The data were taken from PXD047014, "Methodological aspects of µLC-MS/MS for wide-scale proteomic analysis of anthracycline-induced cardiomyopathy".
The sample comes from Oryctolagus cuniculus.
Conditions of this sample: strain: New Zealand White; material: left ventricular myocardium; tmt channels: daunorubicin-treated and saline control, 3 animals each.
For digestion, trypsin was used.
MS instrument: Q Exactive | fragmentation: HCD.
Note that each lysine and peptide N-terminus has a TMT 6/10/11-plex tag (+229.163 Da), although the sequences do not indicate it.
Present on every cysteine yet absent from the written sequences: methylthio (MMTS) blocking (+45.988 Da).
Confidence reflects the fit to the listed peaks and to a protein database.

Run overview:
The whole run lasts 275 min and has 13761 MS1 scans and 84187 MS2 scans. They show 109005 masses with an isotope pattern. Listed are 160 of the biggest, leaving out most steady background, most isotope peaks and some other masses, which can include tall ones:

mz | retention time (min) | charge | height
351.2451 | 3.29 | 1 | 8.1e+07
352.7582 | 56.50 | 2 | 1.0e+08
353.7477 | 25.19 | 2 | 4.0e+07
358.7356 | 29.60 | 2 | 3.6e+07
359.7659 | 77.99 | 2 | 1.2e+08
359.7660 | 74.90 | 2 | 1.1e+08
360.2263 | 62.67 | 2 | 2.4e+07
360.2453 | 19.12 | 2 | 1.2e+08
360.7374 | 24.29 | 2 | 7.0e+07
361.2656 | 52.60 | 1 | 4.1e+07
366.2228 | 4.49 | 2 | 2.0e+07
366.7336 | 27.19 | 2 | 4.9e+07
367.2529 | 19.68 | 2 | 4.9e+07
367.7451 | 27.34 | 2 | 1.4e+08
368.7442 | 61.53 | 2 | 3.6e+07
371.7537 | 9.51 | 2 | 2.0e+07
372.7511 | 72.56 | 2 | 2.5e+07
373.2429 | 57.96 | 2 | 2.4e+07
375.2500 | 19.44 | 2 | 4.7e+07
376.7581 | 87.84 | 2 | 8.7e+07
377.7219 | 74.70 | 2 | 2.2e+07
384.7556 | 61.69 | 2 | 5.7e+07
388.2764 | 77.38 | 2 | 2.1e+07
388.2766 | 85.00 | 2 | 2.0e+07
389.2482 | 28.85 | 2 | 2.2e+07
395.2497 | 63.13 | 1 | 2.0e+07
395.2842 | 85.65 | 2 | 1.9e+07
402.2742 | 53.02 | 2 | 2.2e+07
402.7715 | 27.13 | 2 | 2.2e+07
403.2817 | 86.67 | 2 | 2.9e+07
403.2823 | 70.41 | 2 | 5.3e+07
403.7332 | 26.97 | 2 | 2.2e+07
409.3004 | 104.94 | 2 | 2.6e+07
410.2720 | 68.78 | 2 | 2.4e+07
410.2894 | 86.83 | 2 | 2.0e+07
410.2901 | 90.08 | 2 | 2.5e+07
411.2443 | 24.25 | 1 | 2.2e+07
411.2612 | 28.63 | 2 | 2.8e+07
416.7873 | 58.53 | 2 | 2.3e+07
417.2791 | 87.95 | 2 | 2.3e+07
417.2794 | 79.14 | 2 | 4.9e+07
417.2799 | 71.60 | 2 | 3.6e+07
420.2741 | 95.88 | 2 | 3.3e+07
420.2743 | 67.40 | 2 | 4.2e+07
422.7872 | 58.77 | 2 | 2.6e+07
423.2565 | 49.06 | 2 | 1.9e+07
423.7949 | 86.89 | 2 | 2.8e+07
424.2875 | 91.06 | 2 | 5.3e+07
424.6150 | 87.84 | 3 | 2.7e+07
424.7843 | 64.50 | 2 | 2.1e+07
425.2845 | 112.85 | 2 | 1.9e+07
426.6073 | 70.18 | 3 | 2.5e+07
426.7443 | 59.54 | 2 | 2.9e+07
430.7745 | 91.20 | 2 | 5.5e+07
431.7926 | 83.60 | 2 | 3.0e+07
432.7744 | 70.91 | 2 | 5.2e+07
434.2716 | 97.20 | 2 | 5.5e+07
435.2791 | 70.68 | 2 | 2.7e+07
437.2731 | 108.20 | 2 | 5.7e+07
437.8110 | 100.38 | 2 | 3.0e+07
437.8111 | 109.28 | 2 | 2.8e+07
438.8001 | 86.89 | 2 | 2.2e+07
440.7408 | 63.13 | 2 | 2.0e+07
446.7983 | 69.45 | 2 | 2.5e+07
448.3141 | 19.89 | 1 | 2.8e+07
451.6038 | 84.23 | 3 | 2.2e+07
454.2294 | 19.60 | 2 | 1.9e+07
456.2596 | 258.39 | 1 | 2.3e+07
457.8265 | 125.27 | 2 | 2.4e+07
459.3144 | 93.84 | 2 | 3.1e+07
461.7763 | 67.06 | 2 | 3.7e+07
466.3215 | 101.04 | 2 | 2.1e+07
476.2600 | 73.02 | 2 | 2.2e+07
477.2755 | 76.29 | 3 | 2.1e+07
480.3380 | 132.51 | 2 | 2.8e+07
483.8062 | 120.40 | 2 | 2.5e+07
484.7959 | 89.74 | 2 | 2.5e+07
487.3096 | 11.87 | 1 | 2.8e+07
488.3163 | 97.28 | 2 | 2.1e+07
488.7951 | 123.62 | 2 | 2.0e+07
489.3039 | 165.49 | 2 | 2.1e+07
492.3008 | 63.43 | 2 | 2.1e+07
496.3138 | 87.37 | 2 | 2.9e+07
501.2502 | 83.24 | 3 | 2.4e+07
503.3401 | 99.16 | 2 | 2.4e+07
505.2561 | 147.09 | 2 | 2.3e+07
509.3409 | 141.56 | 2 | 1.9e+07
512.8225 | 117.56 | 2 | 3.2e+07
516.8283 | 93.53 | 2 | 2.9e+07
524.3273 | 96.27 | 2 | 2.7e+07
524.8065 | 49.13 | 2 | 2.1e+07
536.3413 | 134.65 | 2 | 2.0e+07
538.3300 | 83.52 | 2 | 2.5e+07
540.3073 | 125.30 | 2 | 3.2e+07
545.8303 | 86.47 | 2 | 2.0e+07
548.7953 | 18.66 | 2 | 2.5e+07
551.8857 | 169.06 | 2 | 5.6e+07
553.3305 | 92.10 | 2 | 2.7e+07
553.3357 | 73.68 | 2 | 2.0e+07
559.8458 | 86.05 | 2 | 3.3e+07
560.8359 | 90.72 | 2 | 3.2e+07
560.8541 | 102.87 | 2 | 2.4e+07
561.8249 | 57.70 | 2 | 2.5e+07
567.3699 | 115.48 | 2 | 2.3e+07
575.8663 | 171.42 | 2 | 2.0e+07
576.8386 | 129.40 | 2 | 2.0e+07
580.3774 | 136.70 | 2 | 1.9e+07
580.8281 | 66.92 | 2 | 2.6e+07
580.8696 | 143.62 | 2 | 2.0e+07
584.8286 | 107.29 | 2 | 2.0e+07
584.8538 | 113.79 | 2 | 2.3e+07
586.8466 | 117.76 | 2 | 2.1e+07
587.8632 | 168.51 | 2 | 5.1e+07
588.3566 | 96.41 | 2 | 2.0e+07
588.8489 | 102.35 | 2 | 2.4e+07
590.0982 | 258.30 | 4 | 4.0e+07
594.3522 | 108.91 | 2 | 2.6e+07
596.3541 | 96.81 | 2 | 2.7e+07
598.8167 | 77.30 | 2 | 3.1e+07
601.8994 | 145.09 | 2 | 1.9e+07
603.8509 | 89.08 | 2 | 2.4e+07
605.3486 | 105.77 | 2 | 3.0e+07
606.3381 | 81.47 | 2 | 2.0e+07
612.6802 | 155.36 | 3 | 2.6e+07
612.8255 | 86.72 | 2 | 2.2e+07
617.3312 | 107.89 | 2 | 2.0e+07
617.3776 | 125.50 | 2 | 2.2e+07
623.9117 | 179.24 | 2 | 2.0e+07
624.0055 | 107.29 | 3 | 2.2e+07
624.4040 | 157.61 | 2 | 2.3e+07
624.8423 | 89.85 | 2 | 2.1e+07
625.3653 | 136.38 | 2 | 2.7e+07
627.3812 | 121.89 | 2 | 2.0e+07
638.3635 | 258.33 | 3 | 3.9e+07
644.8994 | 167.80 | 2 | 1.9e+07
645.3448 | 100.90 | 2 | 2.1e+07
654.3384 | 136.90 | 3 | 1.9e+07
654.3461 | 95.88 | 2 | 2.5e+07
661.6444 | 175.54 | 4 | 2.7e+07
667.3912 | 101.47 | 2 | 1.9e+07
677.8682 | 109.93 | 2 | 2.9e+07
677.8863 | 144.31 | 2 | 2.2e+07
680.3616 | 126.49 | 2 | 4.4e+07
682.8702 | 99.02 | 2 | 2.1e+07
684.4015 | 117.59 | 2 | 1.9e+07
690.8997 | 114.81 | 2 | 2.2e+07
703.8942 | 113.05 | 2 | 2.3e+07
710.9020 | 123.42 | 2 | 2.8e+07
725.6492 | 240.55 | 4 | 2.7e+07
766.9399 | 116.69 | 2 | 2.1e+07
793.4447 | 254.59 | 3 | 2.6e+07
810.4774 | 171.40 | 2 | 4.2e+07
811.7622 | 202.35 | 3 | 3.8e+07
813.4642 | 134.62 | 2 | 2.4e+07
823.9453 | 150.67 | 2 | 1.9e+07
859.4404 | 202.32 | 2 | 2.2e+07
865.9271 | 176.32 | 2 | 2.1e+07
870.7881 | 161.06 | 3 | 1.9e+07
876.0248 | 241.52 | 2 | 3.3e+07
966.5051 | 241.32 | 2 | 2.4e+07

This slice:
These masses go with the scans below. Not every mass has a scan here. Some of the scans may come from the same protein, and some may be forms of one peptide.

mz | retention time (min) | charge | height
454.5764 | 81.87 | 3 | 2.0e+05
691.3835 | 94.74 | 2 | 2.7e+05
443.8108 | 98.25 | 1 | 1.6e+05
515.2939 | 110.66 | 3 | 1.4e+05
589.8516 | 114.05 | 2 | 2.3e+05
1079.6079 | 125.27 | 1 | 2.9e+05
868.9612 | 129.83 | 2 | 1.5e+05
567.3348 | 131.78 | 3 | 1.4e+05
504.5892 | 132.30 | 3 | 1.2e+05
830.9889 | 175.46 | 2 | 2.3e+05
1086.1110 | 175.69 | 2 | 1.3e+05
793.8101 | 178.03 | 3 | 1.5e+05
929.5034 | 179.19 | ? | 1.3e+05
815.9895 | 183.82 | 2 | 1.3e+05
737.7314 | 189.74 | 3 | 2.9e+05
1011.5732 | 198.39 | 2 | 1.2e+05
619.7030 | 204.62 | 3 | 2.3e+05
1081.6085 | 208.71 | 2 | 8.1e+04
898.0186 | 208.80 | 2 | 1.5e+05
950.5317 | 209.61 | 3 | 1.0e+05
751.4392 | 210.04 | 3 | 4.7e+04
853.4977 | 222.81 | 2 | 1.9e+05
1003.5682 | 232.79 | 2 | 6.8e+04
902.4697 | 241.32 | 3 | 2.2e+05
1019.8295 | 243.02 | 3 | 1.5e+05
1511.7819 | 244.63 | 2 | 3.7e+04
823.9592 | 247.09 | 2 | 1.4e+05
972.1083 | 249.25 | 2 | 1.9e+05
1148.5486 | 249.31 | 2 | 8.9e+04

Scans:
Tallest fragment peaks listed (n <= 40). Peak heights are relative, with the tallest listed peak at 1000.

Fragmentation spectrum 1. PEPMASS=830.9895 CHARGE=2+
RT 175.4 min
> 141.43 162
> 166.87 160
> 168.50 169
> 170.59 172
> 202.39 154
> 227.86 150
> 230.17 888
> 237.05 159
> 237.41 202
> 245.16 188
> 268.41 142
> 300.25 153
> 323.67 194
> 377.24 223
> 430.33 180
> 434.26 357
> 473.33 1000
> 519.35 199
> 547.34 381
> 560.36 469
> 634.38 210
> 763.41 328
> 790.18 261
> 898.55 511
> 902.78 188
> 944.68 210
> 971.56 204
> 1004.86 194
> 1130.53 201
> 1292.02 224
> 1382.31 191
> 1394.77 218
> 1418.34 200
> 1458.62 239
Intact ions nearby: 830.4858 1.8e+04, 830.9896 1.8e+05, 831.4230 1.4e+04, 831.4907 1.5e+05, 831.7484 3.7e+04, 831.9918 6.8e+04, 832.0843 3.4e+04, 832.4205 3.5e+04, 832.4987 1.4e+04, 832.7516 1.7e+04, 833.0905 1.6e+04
Likeliest peptide: FGISEPLQSPK (0.99)
Identified fragments: 230.17 cleaved tag, 377.24 b1, 434.26 b2, 473.33 y2, 519.35 a3, 547.34 b3, 560.36 y3, 634.38 b4, 763.41 b5, 898.55 y6

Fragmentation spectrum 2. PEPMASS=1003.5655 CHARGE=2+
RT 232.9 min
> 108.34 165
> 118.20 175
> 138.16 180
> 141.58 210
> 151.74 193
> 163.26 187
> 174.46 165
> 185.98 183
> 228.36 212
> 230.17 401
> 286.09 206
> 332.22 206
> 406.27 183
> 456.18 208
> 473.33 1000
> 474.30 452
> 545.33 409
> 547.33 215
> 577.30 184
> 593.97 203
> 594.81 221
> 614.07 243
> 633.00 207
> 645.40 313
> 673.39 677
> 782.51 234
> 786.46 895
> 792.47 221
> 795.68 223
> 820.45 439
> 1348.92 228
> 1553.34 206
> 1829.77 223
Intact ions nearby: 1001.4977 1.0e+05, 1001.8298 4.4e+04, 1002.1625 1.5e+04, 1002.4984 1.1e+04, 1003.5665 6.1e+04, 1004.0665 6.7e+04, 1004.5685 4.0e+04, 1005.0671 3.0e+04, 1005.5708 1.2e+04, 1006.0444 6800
Likeliest peptide: MLAQFPFGVPSEPK (0.90)
Identified fragments: 230.17 cleaved tag, 473.33 y2, 474.30 b2, 545.33 b3, 645.40 a4, 673.39 b4, 786.46 y5, 792.47 a5, 820.45 b5

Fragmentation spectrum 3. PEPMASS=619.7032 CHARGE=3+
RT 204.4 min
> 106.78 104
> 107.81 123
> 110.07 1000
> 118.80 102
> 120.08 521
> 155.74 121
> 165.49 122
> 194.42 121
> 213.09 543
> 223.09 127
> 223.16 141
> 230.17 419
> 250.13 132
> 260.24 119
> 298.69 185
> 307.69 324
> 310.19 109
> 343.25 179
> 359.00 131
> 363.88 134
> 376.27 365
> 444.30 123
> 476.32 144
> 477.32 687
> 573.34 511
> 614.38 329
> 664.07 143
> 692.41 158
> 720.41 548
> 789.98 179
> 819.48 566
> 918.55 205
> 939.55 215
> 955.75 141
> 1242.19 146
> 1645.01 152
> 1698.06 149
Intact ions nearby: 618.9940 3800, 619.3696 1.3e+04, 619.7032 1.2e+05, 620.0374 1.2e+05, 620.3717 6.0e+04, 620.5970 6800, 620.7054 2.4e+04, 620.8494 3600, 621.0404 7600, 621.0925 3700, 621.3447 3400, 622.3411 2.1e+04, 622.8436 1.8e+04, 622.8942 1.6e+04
Likeliest peptide: ITEFVVPDLHTK (0.99)
Identified fragments: 110.07 imm(H), 120.08 imm(F), 213.09 int PD, 230.17 cleaved tag, 298.69 y3-H2O++, 307.69 y3++, 343.25 b1, 376.27 y1, 444.30 b2, 477.32 y2, 573.34 b3, 614.38 y3, 692.41 a4, 720.41 b4, 819.48 b5, 918.55 b6, 939.55 y6

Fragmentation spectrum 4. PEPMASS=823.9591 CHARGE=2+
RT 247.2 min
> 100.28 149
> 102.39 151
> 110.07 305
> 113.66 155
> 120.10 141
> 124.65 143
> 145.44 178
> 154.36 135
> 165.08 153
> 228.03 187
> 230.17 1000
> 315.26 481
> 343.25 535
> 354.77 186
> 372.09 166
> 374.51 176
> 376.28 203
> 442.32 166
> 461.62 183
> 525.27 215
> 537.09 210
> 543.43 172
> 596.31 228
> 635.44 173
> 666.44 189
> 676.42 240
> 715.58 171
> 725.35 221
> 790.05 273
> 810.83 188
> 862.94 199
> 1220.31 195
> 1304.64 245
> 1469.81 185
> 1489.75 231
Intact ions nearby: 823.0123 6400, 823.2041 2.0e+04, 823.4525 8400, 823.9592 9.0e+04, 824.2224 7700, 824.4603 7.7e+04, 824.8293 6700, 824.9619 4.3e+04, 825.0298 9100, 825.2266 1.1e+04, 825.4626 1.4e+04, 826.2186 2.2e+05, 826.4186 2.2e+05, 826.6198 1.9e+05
Likeliest peptide: IIGYFVEACK (0.99)
Identified fragments: 230.17 cleaved tag, 315.26 a1, 343.25 b1, 376.28 y1, 525.27 y2, 596.31 y3, 676.42 b4, 725.35 y4

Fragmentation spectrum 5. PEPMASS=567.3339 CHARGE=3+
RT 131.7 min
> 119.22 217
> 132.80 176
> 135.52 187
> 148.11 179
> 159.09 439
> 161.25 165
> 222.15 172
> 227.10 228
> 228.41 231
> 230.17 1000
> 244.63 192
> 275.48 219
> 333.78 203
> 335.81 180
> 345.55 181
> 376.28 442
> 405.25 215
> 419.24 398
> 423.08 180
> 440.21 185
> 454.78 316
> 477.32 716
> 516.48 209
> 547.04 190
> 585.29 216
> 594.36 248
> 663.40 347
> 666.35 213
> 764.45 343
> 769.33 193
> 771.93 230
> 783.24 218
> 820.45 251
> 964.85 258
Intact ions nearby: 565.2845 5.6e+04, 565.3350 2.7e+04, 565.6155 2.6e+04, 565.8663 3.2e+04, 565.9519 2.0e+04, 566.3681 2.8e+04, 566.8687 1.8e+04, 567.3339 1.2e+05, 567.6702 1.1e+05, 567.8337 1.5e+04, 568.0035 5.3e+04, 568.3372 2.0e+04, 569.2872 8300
Likeliest peptide: GRPAPEVTWTK (0.80)
Identified fragments: 159.09 imm(W), 222.15 b2++, 230.17 cleaved tag, 376.28 y1, 419.24 b6++, 477.32 y2, 594.36 b4-NH3, 663.40 y3, 764.45 y4, 820.45 b6-NH3

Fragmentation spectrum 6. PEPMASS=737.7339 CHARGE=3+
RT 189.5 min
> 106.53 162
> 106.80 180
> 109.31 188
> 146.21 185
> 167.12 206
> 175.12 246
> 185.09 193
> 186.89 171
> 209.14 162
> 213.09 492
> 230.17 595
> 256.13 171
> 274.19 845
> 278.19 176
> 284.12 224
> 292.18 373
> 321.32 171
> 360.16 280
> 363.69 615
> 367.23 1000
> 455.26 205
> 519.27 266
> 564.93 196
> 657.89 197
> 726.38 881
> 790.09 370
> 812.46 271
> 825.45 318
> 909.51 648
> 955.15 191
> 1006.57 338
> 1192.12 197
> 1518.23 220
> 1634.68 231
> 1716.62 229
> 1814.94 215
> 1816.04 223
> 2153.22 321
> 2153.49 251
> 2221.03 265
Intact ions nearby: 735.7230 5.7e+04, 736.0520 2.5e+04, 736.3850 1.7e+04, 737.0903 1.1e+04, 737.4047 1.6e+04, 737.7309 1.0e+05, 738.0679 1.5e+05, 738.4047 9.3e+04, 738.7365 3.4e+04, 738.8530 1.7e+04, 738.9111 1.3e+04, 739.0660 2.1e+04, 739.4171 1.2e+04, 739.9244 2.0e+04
Likeliest peptide: HPFDVPDAPPPPNIVDVR (0.99)
Identified fragments: 175.12 y1, 185.09 int PD-CO, 213.09 int PD, 230.17 cleaved tag, 274.19 y2, 284.12 int PDA, 292.18 y5-H2O++, 360.16 int PFD, 363.69 b4++, 367.23 b1, 455.26 y8++, 519.27 b7++, 726.38 b4, 812.46 y7, 825.45 b5, 909.51 y8, 1006.57 y9

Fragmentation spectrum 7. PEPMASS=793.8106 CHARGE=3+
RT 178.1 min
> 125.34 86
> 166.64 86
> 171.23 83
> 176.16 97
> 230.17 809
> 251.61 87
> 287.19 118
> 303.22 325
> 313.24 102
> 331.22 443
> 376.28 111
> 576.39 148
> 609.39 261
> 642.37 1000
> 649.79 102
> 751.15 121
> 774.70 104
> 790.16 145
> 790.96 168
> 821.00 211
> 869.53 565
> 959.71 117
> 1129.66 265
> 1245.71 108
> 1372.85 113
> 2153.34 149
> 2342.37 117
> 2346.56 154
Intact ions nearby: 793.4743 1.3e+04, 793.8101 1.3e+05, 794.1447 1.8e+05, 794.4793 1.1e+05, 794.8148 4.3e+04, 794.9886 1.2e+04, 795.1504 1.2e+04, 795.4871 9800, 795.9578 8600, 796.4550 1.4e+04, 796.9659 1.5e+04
Likeliest peptide: TPVDPPGKPEVIDVTK (0.90)
Identified fragments: 230.17 cleaved tag, 303.22 a1, 331.22 b1, 376.28 y1, 576.39 y3, 609.39 int PPGK, 642.37 b4, 821.00 y11++, 869.53 y12++, 1129.66 y8

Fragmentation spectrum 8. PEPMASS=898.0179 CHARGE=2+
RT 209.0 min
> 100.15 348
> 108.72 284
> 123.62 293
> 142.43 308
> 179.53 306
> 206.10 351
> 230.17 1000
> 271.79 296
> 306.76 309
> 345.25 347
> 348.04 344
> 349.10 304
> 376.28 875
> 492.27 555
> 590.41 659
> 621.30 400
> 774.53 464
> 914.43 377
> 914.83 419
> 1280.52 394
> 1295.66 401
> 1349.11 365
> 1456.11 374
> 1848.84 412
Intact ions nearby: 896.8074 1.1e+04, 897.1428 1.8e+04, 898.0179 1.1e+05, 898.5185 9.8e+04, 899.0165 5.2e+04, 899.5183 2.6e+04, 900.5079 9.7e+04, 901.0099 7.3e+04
Likeliest peptide: FDEVTAEAITLK (0.90)
Identified fragments: 230.17 cleaved tag, 376.28 y1, 492.27 b2, 590.41 y3, 621.30 b3, 774.53 y5

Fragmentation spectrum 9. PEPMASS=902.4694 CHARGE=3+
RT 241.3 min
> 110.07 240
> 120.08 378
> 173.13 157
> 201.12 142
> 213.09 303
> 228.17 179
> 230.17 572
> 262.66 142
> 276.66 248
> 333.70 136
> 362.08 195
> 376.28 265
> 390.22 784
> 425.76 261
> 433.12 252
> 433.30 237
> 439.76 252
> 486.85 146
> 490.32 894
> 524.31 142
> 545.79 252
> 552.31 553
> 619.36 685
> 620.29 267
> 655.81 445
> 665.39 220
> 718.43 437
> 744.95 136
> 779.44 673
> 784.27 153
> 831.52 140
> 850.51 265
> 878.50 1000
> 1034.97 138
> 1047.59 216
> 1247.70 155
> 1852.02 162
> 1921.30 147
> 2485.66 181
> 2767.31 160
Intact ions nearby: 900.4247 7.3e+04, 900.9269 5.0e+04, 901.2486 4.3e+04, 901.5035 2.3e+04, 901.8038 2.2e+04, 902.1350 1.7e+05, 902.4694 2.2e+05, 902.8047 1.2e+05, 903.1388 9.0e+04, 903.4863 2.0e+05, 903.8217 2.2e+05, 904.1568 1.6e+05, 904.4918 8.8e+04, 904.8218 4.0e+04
Likeliest peptide: ANHINVPDCAFTVTDLVEGGK isolated at M+1 (0.99)
Identified fragments: 110.07 imm(H), 120.08 imm(F), 173.13 int TV-CO, 201.12 int TV, 213.09 int PD, 230.17 cleaved tag, 276.66 b3++, 362.08 int PDC, 376.28 y1, 390.22 b5++, 433.12 int PDCA, 433.30 y2, 439.76 b6++, 490.32 y3, 524.31 a3, 545.79 b8++, 552.31 b3, 619.36 y4, 620.29 b9++, 655.81 b10++, 665.39 b4, 718.43 y5, 779.44 b5, 831.52 y6, 850.51 a6, 878.50 b6, 1047.59 y8, 1247.70 y10

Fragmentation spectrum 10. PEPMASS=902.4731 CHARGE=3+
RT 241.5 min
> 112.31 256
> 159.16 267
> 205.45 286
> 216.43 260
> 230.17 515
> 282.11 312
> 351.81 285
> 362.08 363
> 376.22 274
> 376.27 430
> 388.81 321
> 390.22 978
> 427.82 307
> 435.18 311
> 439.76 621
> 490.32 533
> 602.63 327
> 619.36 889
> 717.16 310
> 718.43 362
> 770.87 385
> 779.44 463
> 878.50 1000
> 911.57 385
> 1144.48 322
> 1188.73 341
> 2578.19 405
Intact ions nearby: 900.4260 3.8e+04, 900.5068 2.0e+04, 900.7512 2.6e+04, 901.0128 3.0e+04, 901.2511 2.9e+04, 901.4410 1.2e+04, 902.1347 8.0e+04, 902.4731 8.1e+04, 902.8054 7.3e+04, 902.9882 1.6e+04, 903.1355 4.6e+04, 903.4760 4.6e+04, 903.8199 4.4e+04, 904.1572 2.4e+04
Likeliest peptide: ANHINVPDCAFTVTDLVEGGK isolated at M+1 (0.90)
Identified fragments: 230.17 cleaved tag, 362.08 int PDC, 376.27 y1, 390.22 b5++, 439.76 b6++, 490.32 y3, 619.36 y4, 718.43 y5, 770.87 b12-H2O++, 779.44 b5, 878.50 b6

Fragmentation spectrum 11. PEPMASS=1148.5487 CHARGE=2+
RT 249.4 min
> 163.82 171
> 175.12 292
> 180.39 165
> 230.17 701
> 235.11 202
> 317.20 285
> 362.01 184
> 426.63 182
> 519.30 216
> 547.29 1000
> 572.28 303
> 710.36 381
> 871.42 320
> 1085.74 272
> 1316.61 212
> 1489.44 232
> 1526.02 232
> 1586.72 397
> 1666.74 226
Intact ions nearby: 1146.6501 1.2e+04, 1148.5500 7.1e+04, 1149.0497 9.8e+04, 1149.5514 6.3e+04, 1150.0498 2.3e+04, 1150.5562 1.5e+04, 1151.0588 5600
Likeliest peptide: STEYPCAGLVEGLEYSFR (0.90)
Identified fragments: 175.12 y1, 230.17 cleaved tag, 235.11 int SF, 317.20 b1, 519.30 a3, 547.29 b3, 572.28 y4, 710.36 b4, 871.42 y7, 1586.72 y14

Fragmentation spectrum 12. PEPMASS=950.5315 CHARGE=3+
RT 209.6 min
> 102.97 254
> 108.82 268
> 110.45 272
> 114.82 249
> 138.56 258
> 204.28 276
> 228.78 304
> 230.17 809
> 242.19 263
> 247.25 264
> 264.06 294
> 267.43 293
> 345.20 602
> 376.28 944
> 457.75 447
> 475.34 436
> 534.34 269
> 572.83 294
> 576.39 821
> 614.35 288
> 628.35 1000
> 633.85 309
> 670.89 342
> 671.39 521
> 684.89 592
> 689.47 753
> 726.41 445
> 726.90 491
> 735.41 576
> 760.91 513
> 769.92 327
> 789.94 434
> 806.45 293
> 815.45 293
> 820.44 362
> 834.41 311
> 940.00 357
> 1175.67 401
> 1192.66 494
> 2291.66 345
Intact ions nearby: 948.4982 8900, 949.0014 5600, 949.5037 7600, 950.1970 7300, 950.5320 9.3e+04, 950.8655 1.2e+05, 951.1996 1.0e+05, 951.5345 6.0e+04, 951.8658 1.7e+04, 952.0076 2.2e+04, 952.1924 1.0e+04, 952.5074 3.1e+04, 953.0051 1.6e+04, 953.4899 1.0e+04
Likeliest peptide: DIRPSDITQITSTPTSSMLTVK (0.90)
Identified fragments: 230.17 cleaved tag, 345.20 b1, 376.28 y1, 475.34 y2, 576.39 y3, 628.35 b9++, 684.89 b10++, 689.47 y4, 726.41 b11-H2O++, 726.90 b11-NH3++, 735.41 b11++, 769.92 b12-H2O++, 820.44 b13-H2O++

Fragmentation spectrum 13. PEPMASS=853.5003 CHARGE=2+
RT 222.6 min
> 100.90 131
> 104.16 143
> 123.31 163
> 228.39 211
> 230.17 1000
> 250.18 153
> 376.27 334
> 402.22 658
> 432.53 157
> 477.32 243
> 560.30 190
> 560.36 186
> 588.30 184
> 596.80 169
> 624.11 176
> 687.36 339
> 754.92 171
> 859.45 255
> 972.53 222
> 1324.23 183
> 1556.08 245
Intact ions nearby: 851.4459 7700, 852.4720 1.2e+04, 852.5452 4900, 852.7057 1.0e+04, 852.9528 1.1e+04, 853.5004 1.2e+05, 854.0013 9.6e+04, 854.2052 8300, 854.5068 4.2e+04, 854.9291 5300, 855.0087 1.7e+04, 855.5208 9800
Likeliest peptide: GDWVTALASVTK (0.99)
Identified fragments: 230.17 cleaved tag, 376.27 y1, 402.22 b2, 477.32 y2, 560.30 a3, 588.30 b3, 687.36 b4, 859.45 b6, 972.53 b7

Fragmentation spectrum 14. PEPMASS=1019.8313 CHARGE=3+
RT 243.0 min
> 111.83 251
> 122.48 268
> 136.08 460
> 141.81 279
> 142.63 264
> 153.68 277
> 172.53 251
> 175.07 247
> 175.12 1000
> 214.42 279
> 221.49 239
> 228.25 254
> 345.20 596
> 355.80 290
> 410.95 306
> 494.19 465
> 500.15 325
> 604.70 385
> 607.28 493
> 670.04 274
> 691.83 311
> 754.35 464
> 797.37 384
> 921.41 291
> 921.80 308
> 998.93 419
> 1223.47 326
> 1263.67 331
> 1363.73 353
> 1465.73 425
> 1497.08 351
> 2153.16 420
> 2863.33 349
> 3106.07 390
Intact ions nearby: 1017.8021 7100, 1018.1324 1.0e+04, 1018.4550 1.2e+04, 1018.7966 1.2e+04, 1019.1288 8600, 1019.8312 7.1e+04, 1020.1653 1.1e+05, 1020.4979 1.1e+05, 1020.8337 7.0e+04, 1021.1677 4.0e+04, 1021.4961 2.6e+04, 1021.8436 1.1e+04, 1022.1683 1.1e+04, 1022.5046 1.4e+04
Likeliest peptide: DCIFVAWDRPDSDGGSPITGYLIER (0.90)
Identified fragments: 136.08 imm(Y), 175.12 y1, 345.20 b1, 494.19 b2, 607.28 b3, 754.35 b4, 797.37 b11++, 998.93 b16++

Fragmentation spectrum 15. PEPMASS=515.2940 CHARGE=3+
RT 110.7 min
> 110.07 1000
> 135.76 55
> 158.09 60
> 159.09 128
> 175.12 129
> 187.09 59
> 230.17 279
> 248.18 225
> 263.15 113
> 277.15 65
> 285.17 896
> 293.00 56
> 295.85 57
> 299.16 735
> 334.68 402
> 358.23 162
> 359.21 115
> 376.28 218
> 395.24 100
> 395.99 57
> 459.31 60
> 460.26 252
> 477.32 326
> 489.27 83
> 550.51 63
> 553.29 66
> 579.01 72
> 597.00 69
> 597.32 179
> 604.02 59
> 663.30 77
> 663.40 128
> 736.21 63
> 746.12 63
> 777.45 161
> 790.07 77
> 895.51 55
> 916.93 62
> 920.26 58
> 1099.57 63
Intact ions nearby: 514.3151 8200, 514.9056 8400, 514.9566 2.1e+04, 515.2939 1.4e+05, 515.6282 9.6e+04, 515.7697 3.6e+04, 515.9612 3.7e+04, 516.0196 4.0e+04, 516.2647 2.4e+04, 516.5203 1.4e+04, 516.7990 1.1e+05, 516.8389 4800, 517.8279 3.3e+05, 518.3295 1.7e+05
Likeliest peptide: ETHAVNWTK (0.99)
Identified fragments: 110.07 imm(H), 159.09 imm(W), 230.17 cleaved tag, 299.16 b3++, 334.68 b4++, 359.21 b1, 376.28 y1, 459.31 y2-H2O, 460.26 b2, 477.32 y2, 597.32 b3, 663.40 y3, 777.45 y4

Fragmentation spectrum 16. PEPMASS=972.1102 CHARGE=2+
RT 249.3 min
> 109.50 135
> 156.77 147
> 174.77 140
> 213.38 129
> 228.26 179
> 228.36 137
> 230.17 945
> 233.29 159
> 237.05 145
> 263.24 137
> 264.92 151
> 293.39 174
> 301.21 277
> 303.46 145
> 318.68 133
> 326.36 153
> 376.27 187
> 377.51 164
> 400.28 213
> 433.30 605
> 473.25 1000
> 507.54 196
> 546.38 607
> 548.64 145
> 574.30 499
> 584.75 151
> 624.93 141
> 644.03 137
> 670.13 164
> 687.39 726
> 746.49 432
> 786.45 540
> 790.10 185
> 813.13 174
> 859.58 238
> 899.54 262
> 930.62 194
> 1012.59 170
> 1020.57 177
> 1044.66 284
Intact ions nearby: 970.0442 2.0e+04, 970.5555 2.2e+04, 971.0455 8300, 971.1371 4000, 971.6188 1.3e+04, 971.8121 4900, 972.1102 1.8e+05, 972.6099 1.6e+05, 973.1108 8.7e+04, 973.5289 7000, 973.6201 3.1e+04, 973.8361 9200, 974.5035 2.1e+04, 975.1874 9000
Likeliest peptide: AGDTIVLNAISILGK (0.90)
Identified fragments: 230.17 cleaved tag, 301.21 b1, 376.27 y1, 433.30 y2, 473.25 b3, 546.38 y3, 574.30 b4, 687.39 b5, 746.49 y5, 786.45 b6, 859.58 y6, 899.54 b7, 930.62 y7, 1044.66 y8

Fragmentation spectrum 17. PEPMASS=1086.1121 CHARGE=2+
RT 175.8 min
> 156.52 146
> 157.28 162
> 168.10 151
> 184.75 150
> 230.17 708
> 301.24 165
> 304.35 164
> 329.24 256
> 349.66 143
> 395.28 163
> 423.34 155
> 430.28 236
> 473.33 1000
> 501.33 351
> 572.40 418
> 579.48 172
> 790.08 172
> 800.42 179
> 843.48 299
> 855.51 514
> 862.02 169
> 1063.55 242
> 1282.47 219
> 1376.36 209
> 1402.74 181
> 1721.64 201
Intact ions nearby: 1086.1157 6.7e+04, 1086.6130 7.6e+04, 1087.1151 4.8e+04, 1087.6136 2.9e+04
Likeliest peptide: VTAVNEYGPGVPADVPK (0.99)
Identified fragments: 230.17 cleaved tag, 301.24 a1, 329.24 b1, 430.28 b2, 473.33 y2, 501.33 b3, 572.40 y3, 843.48 b6, 855.51 y6, 1063.55 b8

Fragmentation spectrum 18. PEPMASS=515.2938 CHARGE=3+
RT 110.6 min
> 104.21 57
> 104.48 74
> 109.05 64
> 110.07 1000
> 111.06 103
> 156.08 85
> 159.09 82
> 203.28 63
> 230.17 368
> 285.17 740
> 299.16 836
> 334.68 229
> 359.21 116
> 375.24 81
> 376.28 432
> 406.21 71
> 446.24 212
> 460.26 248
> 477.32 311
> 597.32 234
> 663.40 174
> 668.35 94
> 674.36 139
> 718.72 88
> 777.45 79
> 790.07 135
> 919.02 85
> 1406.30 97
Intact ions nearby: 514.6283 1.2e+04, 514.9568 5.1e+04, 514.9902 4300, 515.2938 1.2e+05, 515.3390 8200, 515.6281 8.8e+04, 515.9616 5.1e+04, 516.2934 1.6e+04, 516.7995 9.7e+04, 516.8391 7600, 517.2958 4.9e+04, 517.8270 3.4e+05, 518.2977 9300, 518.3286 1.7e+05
The same precursor as scan 15 and at about the same time. The peaks in common include scan 15's b2, b3, b3++, b4++, y1, y2, y3 and y4.
Likeliest peptide: ETHAVNWTK (0.99)
Identified fragments: 110.07 imm(H), 159.09 imm(W), 230.17 cleaved tag, 299.16 b3++, 334.68 b4++, 359.21 b1, 376.28 y1, 460.26 b2, 477.32 y2, 597.32 b3, 663.40 y3, 668.35 b4, 777.45 y4

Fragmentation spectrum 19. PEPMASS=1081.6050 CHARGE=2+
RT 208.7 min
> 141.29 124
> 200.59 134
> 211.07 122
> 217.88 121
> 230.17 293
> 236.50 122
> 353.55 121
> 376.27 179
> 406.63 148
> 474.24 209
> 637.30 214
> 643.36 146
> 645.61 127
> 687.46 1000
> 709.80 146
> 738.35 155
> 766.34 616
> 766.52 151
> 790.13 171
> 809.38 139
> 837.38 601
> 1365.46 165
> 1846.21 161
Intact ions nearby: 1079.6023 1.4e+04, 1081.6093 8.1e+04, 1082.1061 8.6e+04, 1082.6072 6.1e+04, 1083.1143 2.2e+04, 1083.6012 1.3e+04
Likeliest peptide: DEYEAPTIVLDPTIK (0.90)
Identified fragments: 230.17 cleaved tag, 376.27 y1, 474.24 b2, 637.30 b3, 687.46 y4, 766.34 b4, 809.38 a5, 837.38 b5

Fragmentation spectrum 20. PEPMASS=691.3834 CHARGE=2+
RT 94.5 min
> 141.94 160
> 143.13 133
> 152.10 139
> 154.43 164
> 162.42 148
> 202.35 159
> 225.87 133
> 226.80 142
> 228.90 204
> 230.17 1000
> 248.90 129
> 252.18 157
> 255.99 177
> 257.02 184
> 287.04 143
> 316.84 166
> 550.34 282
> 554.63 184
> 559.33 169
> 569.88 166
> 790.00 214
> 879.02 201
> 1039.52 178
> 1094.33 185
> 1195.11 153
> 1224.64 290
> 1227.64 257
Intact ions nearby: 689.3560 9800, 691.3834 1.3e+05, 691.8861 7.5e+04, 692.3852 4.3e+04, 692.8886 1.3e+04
Likeliest peptide: IDTSADSSK (0.50)
Identified fragments: 230.17 cleaved tag, 550.34 y3, 559.33 b3, 1039.52 y8

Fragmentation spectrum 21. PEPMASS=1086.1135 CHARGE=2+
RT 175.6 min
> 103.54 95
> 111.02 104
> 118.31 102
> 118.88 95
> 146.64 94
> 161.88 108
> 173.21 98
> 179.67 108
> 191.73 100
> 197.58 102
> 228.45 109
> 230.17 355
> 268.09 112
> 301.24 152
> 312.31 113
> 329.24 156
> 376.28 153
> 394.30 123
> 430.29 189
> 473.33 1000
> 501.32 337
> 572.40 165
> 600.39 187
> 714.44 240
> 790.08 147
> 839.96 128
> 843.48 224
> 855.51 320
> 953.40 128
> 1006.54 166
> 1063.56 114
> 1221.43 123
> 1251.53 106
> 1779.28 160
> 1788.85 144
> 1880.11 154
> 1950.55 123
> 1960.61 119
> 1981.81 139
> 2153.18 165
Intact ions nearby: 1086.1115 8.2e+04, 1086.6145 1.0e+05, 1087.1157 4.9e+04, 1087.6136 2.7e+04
Same precursor as scan 17 and at about the same time. The peaks in common include that scan's b1, b2, b3, b6, b8, y2, y3 and y6.
Likeliest peptide: VTAVNEYGPGVPADVPK (0.99)
Identified fragments: 230.17 cleaved tag, 301.24 a1, 329.24 b1, 376.28 y1, 430.29 b2, 473.33 y2, 501.32 b3, 572.40 y3, 600.39 b4, 714.44 b5, 843.48 b6, 855.51 y6, 1006.54 b7, 1063.56 b8

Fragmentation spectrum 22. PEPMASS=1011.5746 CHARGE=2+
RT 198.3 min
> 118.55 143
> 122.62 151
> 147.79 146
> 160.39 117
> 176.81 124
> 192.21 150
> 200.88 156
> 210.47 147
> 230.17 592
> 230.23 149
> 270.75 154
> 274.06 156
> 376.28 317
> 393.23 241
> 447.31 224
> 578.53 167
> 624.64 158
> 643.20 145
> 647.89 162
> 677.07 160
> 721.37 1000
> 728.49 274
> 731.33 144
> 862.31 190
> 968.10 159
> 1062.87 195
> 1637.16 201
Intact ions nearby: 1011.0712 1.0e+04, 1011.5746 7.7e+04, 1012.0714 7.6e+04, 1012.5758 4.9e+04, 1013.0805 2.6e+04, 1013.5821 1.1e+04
Likeliest peptide: YGVGDPVFTEPAIAK (0.90)
Identified fragments: 230.17 cleaved tag, 376.28 y1, 393.23 b1, 447.31 y2, 721.37 b5, 728.49 y5

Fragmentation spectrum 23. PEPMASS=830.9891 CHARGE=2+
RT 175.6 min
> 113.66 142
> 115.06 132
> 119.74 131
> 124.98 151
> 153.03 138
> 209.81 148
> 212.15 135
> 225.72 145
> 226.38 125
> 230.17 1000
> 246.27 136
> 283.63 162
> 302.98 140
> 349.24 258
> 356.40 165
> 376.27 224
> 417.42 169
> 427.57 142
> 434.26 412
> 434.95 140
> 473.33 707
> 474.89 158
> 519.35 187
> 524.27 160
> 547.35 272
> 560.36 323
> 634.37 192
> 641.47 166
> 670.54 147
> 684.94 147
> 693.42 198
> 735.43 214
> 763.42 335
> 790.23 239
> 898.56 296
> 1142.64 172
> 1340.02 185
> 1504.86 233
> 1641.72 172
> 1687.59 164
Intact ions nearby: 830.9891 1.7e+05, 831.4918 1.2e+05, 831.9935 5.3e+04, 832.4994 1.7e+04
Same precursor as scan 1 and at about the same time. The peaks in common include scan 1's b2, b3, b4, b5, y2, y3 and y6.
Likeliest peptide: FGISEPLQSPK (0.99)
Identified fragments: 230.17 cleaved tag, 349.24 a1, 376.27 y1, 434.26 b2, 473.33 y2, 519.35 a3, 547.35 b3, 560.36 y3, 634.37 b4, 735.43 a5, 763.42 b5, 898.56 y6

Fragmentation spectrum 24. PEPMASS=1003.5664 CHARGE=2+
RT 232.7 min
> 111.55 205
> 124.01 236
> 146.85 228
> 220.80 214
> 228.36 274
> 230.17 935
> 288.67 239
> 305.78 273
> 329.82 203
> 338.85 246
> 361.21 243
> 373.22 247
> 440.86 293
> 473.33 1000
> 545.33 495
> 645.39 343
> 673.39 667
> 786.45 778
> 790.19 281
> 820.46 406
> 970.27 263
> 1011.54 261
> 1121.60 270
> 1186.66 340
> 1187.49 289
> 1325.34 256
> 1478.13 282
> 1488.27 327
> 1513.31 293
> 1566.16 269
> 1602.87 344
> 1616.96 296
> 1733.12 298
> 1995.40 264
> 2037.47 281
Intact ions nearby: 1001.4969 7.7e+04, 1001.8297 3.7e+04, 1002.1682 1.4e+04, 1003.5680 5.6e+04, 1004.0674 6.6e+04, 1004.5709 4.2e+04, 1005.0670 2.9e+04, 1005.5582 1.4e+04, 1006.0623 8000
Same precursor as scan 2 and at about the same time. Shared peaks include scan 2's b3, b4, b5, y2 and y5.
Likeliest peptide: MLAQFPFGVPSEPK (0.99)
Identified fragments: 230.17 cleaved tag, 361.21 b1, 473.33 y2, 545.33 b3, 645.39 a4, 673.39 b4, 786.45 y5, 820.46 b5, 1121.60 b8, 1186.66 y9

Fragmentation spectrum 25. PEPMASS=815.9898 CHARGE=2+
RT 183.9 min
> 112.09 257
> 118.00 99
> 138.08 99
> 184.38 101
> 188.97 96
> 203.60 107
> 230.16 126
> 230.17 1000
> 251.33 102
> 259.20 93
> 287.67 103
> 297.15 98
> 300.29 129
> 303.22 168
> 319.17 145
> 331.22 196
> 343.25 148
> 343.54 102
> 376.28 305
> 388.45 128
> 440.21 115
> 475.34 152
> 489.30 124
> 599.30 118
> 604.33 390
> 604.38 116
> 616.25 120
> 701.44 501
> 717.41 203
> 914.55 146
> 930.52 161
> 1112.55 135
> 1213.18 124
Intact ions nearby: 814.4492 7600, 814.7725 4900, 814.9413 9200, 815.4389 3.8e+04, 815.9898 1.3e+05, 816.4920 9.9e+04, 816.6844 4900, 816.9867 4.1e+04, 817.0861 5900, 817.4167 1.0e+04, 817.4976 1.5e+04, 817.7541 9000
Likeliest peptide: TWSIVNPEVK (0.85)
Identified fragments: 230.17 cleaved tag, 303.22 a1, 331.22 b1, 376.28 y1, 440.21 int VNPE, 475.34 y2, 489.30 a2, 604.33 b3, 701.44 y4, 717.41 b4, 914.55 y6, 930.52 b6

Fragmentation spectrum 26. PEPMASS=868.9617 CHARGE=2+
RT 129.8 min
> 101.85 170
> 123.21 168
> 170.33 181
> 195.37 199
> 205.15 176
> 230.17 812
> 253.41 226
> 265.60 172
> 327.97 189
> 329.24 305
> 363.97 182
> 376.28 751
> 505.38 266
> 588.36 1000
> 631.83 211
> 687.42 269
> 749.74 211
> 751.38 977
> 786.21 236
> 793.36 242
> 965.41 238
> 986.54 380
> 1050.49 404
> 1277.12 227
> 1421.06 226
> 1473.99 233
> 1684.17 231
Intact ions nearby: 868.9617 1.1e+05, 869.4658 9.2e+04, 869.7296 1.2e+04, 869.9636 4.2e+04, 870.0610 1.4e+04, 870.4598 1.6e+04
Likeliest peptide: VGYSDPSDVPDK (0.90)
Identified fragments: 230.17 cleaved tag, 329.24 b1, 376.28 y1, 588.36 y3, 687.42 y4, 751.38 b5, 986.54 y7, 1050.49 b8

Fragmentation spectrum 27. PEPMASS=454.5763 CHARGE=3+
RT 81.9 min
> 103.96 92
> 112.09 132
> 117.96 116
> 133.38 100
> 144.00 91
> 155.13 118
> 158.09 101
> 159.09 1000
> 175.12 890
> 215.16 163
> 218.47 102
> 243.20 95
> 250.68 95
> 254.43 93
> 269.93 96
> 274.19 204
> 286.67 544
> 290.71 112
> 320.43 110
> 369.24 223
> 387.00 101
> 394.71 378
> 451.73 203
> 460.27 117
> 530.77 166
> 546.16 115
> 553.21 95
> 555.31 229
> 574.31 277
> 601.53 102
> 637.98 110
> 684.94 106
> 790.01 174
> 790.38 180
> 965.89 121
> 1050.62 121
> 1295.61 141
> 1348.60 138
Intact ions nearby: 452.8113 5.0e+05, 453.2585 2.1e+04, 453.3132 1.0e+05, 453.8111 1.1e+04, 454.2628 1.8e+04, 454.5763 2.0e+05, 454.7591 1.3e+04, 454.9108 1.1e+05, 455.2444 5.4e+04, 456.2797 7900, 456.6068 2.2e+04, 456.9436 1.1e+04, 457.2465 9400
Likeliest peptide: RADTDNWVR (0.99)
Identified fragments: 112.09 imm(R-NH3), 158.09 y1-NH3, 159.09 imm(W), 175.12 y1, 274.19 y2, 286.67 b3++, 394.71 b5++, 451.73 b6++, 460.27 y3, 555.31 b3-NH3, 574.31 y4, 790.38 y6

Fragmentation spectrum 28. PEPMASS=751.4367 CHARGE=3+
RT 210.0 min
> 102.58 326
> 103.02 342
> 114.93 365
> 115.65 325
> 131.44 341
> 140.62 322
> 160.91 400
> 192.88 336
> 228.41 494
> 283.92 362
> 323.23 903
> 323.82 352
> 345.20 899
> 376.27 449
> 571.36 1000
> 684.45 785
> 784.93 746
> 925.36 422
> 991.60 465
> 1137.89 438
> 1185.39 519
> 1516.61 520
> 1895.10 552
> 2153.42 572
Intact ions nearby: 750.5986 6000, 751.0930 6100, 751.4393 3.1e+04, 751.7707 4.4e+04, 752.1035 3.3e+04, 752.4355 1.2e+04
Likeliest peptide: DILIPPEGELDADLRK (0.90)
Identified fragments: 323.23 y3++, 345.20 b1, 376.27 y1, 571.36 b3, 684.45 b4, 784.93 y12++

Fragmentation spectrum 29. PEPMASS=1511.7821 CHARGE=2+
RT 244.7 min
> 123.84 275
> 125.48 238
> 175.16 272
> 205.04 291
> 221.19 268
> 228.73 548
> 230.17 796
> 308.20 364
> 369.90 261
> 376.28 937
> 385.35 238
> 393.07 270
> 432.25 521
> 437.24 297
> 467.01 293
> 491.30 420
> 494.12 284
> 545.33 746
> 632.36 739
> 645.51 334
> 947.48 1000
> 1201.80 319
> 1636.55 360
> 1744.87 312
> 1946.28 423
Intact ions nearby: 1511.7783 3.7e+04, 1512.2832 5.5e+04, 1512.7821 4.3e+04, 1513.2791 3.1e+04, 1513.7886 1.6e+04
Likeliest peptide: AMLSWEPPLEDGGSEITNYIVDK (0.90)
Identified fragments: 230.17 cleaved tag, 308.20 int PPL, 376.28 y1, 432.25 b2, 437.24 int EPPL, 491.30 y2, 545.33 b3, 632.36 b4, 947.48 b6

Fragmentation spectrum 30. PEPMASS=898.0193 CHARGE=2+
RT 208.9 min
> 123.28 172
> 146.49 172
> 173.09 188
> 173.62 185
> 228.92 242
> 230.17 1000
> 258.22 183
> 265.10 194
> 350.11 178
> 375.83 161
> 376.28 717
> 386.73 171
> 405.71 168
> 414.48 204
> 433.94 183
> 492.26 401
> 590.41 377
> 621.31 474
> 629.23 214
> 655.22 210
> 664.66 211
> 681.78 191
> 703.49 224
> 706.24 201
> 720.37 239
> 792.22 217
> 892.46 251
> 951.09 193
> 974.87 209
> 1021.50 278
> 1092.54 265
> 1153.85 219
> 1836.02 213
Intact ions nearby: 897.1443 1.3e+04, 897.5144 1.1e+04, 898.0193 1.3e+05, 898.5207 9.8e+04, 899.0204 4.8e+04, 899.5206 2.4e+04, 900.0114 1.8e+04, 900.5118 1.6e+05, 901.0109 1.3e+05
Same precursor as scan 8 and at about the same time. The peaks in common include that scan's b2, b3, y1 and y3.
Likeliest peptide: FDEVTAEAITLK (0.99)
Identified fragments: 230.17 cleaved tag, 376.28 y1, 492.26 b2, 590.41 y3, 621.31 b3, 703.49 y4, 720.37 b4, 892.46 b6, 1021.50 b7, 1092.54 b8

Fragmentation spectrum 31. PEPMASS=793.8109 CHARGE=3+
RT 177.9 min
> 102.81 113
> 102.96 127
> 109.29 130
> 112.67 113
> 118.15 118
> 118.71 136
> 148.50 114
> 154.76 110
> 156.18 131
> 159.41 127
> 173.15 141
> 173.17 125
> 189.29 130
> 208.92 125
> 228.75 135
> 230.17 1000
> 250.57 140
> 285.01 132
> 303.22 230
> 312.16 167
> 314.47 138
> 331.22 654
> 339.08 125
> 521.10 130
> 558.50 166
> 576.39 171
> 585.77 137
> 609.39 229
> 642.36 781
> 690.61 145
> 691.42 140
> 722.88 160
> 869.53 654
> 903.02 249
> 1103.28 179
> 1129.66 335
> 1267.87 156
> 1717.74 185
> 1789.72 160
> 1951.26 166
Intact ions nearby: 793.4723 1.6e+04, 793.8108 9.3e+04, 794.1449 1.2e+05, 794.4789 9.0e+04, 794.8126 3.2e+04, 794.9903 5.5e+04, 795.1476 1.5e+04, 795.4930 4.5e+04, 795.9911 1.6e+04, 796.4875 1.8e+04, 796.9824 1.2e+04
Same precursor as scan 7 and at about the same time. Recurring here: scan 7's b1, b4, y3, y8 and y12++.
Likeliest peptide: TPVDPPGKPEVIDVTK (0.90)
Identified fragments: 230.17 cleaved tag, 303.22 a1, 312.16 int PVD, 331.22 b1, 576.39 y3, 609.39 int PPGK, 642.36 b4, 691.42 y4, 869.53 y12++, 1129.66 y8

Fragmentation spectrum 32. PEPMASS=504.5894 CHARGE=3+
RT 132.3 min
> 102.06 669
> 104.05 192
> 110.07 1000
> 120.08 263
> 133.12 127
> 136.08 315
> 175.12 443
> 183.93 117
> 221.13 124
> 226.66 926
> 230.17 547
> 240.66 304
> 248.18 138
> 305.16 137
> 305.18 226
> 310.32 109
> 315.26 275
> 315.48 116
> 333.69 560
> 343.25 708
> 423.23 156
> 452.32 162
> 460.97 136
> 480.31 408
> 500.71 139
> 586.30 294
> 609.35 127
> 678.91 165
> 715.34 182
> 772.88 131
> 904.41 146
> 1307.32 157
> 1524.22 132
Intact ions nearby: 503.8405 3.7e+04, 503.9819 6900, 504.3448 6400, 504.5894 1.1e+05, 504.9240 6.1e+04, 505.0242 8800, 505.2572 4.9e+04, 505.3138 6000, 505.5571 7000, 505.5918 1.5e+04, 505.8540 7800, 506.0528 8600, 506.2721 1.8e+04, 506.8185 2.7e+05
Likeliest peptide: LHEGMEYTFR (0.99)
Identified fragments: 102.06 imm(E), 104.05 imm(M), 110.07 imm(H), 120.08 imm(F), 136.08 imm(Y), 175.12 y1, 230.17 cleaved tag, 240.66 b2++, 305.16 y2-NH3, 305.18 b3++, 315.26 a1, 333.69 b4++, 343.25 b1, 423.23 y3, 452.32 a2, 480.31 b2, 586.30 y4, 609.35 b3, 715.34 y5

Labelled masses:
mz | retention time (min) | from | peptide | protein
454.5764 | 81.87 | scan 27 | RADTDNWVR | Titin (Q28733)
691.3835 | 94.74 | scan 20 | IDTSADSSK (uncertain) | Titin (Q28733), if the peptide is right
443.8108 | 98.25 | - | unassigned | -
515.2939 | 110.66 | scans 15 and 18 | ETHAVNWTK | Titin (Q28733)
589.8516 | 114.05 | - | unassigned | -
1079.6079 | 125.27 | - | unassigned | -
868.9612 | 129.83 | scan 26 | VGYSDPSDVPDK | Titin (Q28733)
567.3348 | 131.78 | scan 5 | GRPAPEVTWTK (uncertain) | Titin (Q28733), if the peptide is right
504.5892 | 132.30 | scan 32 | LHEGMEYTFR | Titin (Q28733)
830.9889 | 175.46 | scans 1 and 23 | FGISEPLQSPK | Titin (Q28733)
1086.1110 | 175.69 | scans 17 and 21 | VTAVNEYGPGVPADVPK | Titin (Q28733)
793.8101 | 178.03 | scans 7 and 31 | TPVDPPGKPEVIDVTK | Titin (Q28733)
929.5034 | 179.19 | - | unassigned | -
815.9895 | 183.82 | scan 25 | TWSIVNPEVK | Titin (Q28733)
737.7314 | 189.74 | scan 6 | HPFDVPDAPPPPNIVDVR | Titin (Q28733)
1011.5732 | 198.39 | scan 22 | YGVGDPVFTEPAIAK | Titin (Q28733)
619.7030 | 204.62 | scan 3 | ITEFVVPDLHTK | Titin (Q28733)
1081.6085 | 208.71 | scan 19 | DEYEAPTIVLDPTIK | Titin (Q28733)
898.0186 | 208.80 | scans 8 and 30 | FDEVTAEAITLK | Titin (Q28733)
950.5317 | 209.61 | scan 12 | DIRPSDITQITSTPTSSMLTVK | Titin (Q28733)
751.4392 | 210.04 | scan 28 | DILIPPEGELDADLRK | Titin (Q28733)
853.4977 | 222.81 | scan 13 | GDWVTALASVTK | Titin (Q28733)
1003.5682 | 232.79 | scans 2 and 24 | MLAQFPFGVPSEPK | Titin (Q28733)
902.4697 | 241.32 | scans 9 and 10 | ANHINVPDCAFTVTDLVEGGK isolated at M+1 | Titin (Q28733)
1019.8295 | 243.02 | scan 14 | DCIFVAWDRPDSDGGSPITGYLIER | Titin (Q28733)
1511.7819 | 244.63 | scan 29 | AMLSWEPPLEDGGSEITNYIVDK | Titin (Q28733)
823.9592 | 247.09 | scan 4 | IIGYFVEACK | Titin (Q28733)
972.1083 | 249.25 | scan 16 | AGDTIVLNAISILGK | Titin (Q28733)
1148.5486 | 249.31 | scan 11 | STEYPCAGLVEGLEYSFR | Titin (Q28733)

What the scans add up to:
- Scans 1, 2, 3, 4, 6, 7, 8, 9, 10, 11, 12, 13, 14, 15, 16, 17, 18, 19, 21, 22, 23, 24, 25, 26, 27, 28, 29, 30, 31 and 32: 23 peptides of Titin (Q28733). These scans cover residues 676-685, 704-720, 969-980, 1004-1028, 1038-1062, 1080-1097, 1120-1135, 1153-1162, 1337-1359, 1400-1414, 1460-1468, 1561-1569, 1602-1613, 1618-1633, 2017-2028, 2072-2081, 2103-2120, 2255-2275, 2303-2317, 2324-2338, 2351-2372 and 2662-2673 of its 6875 residues. Scans 5 and 20 may belong here too.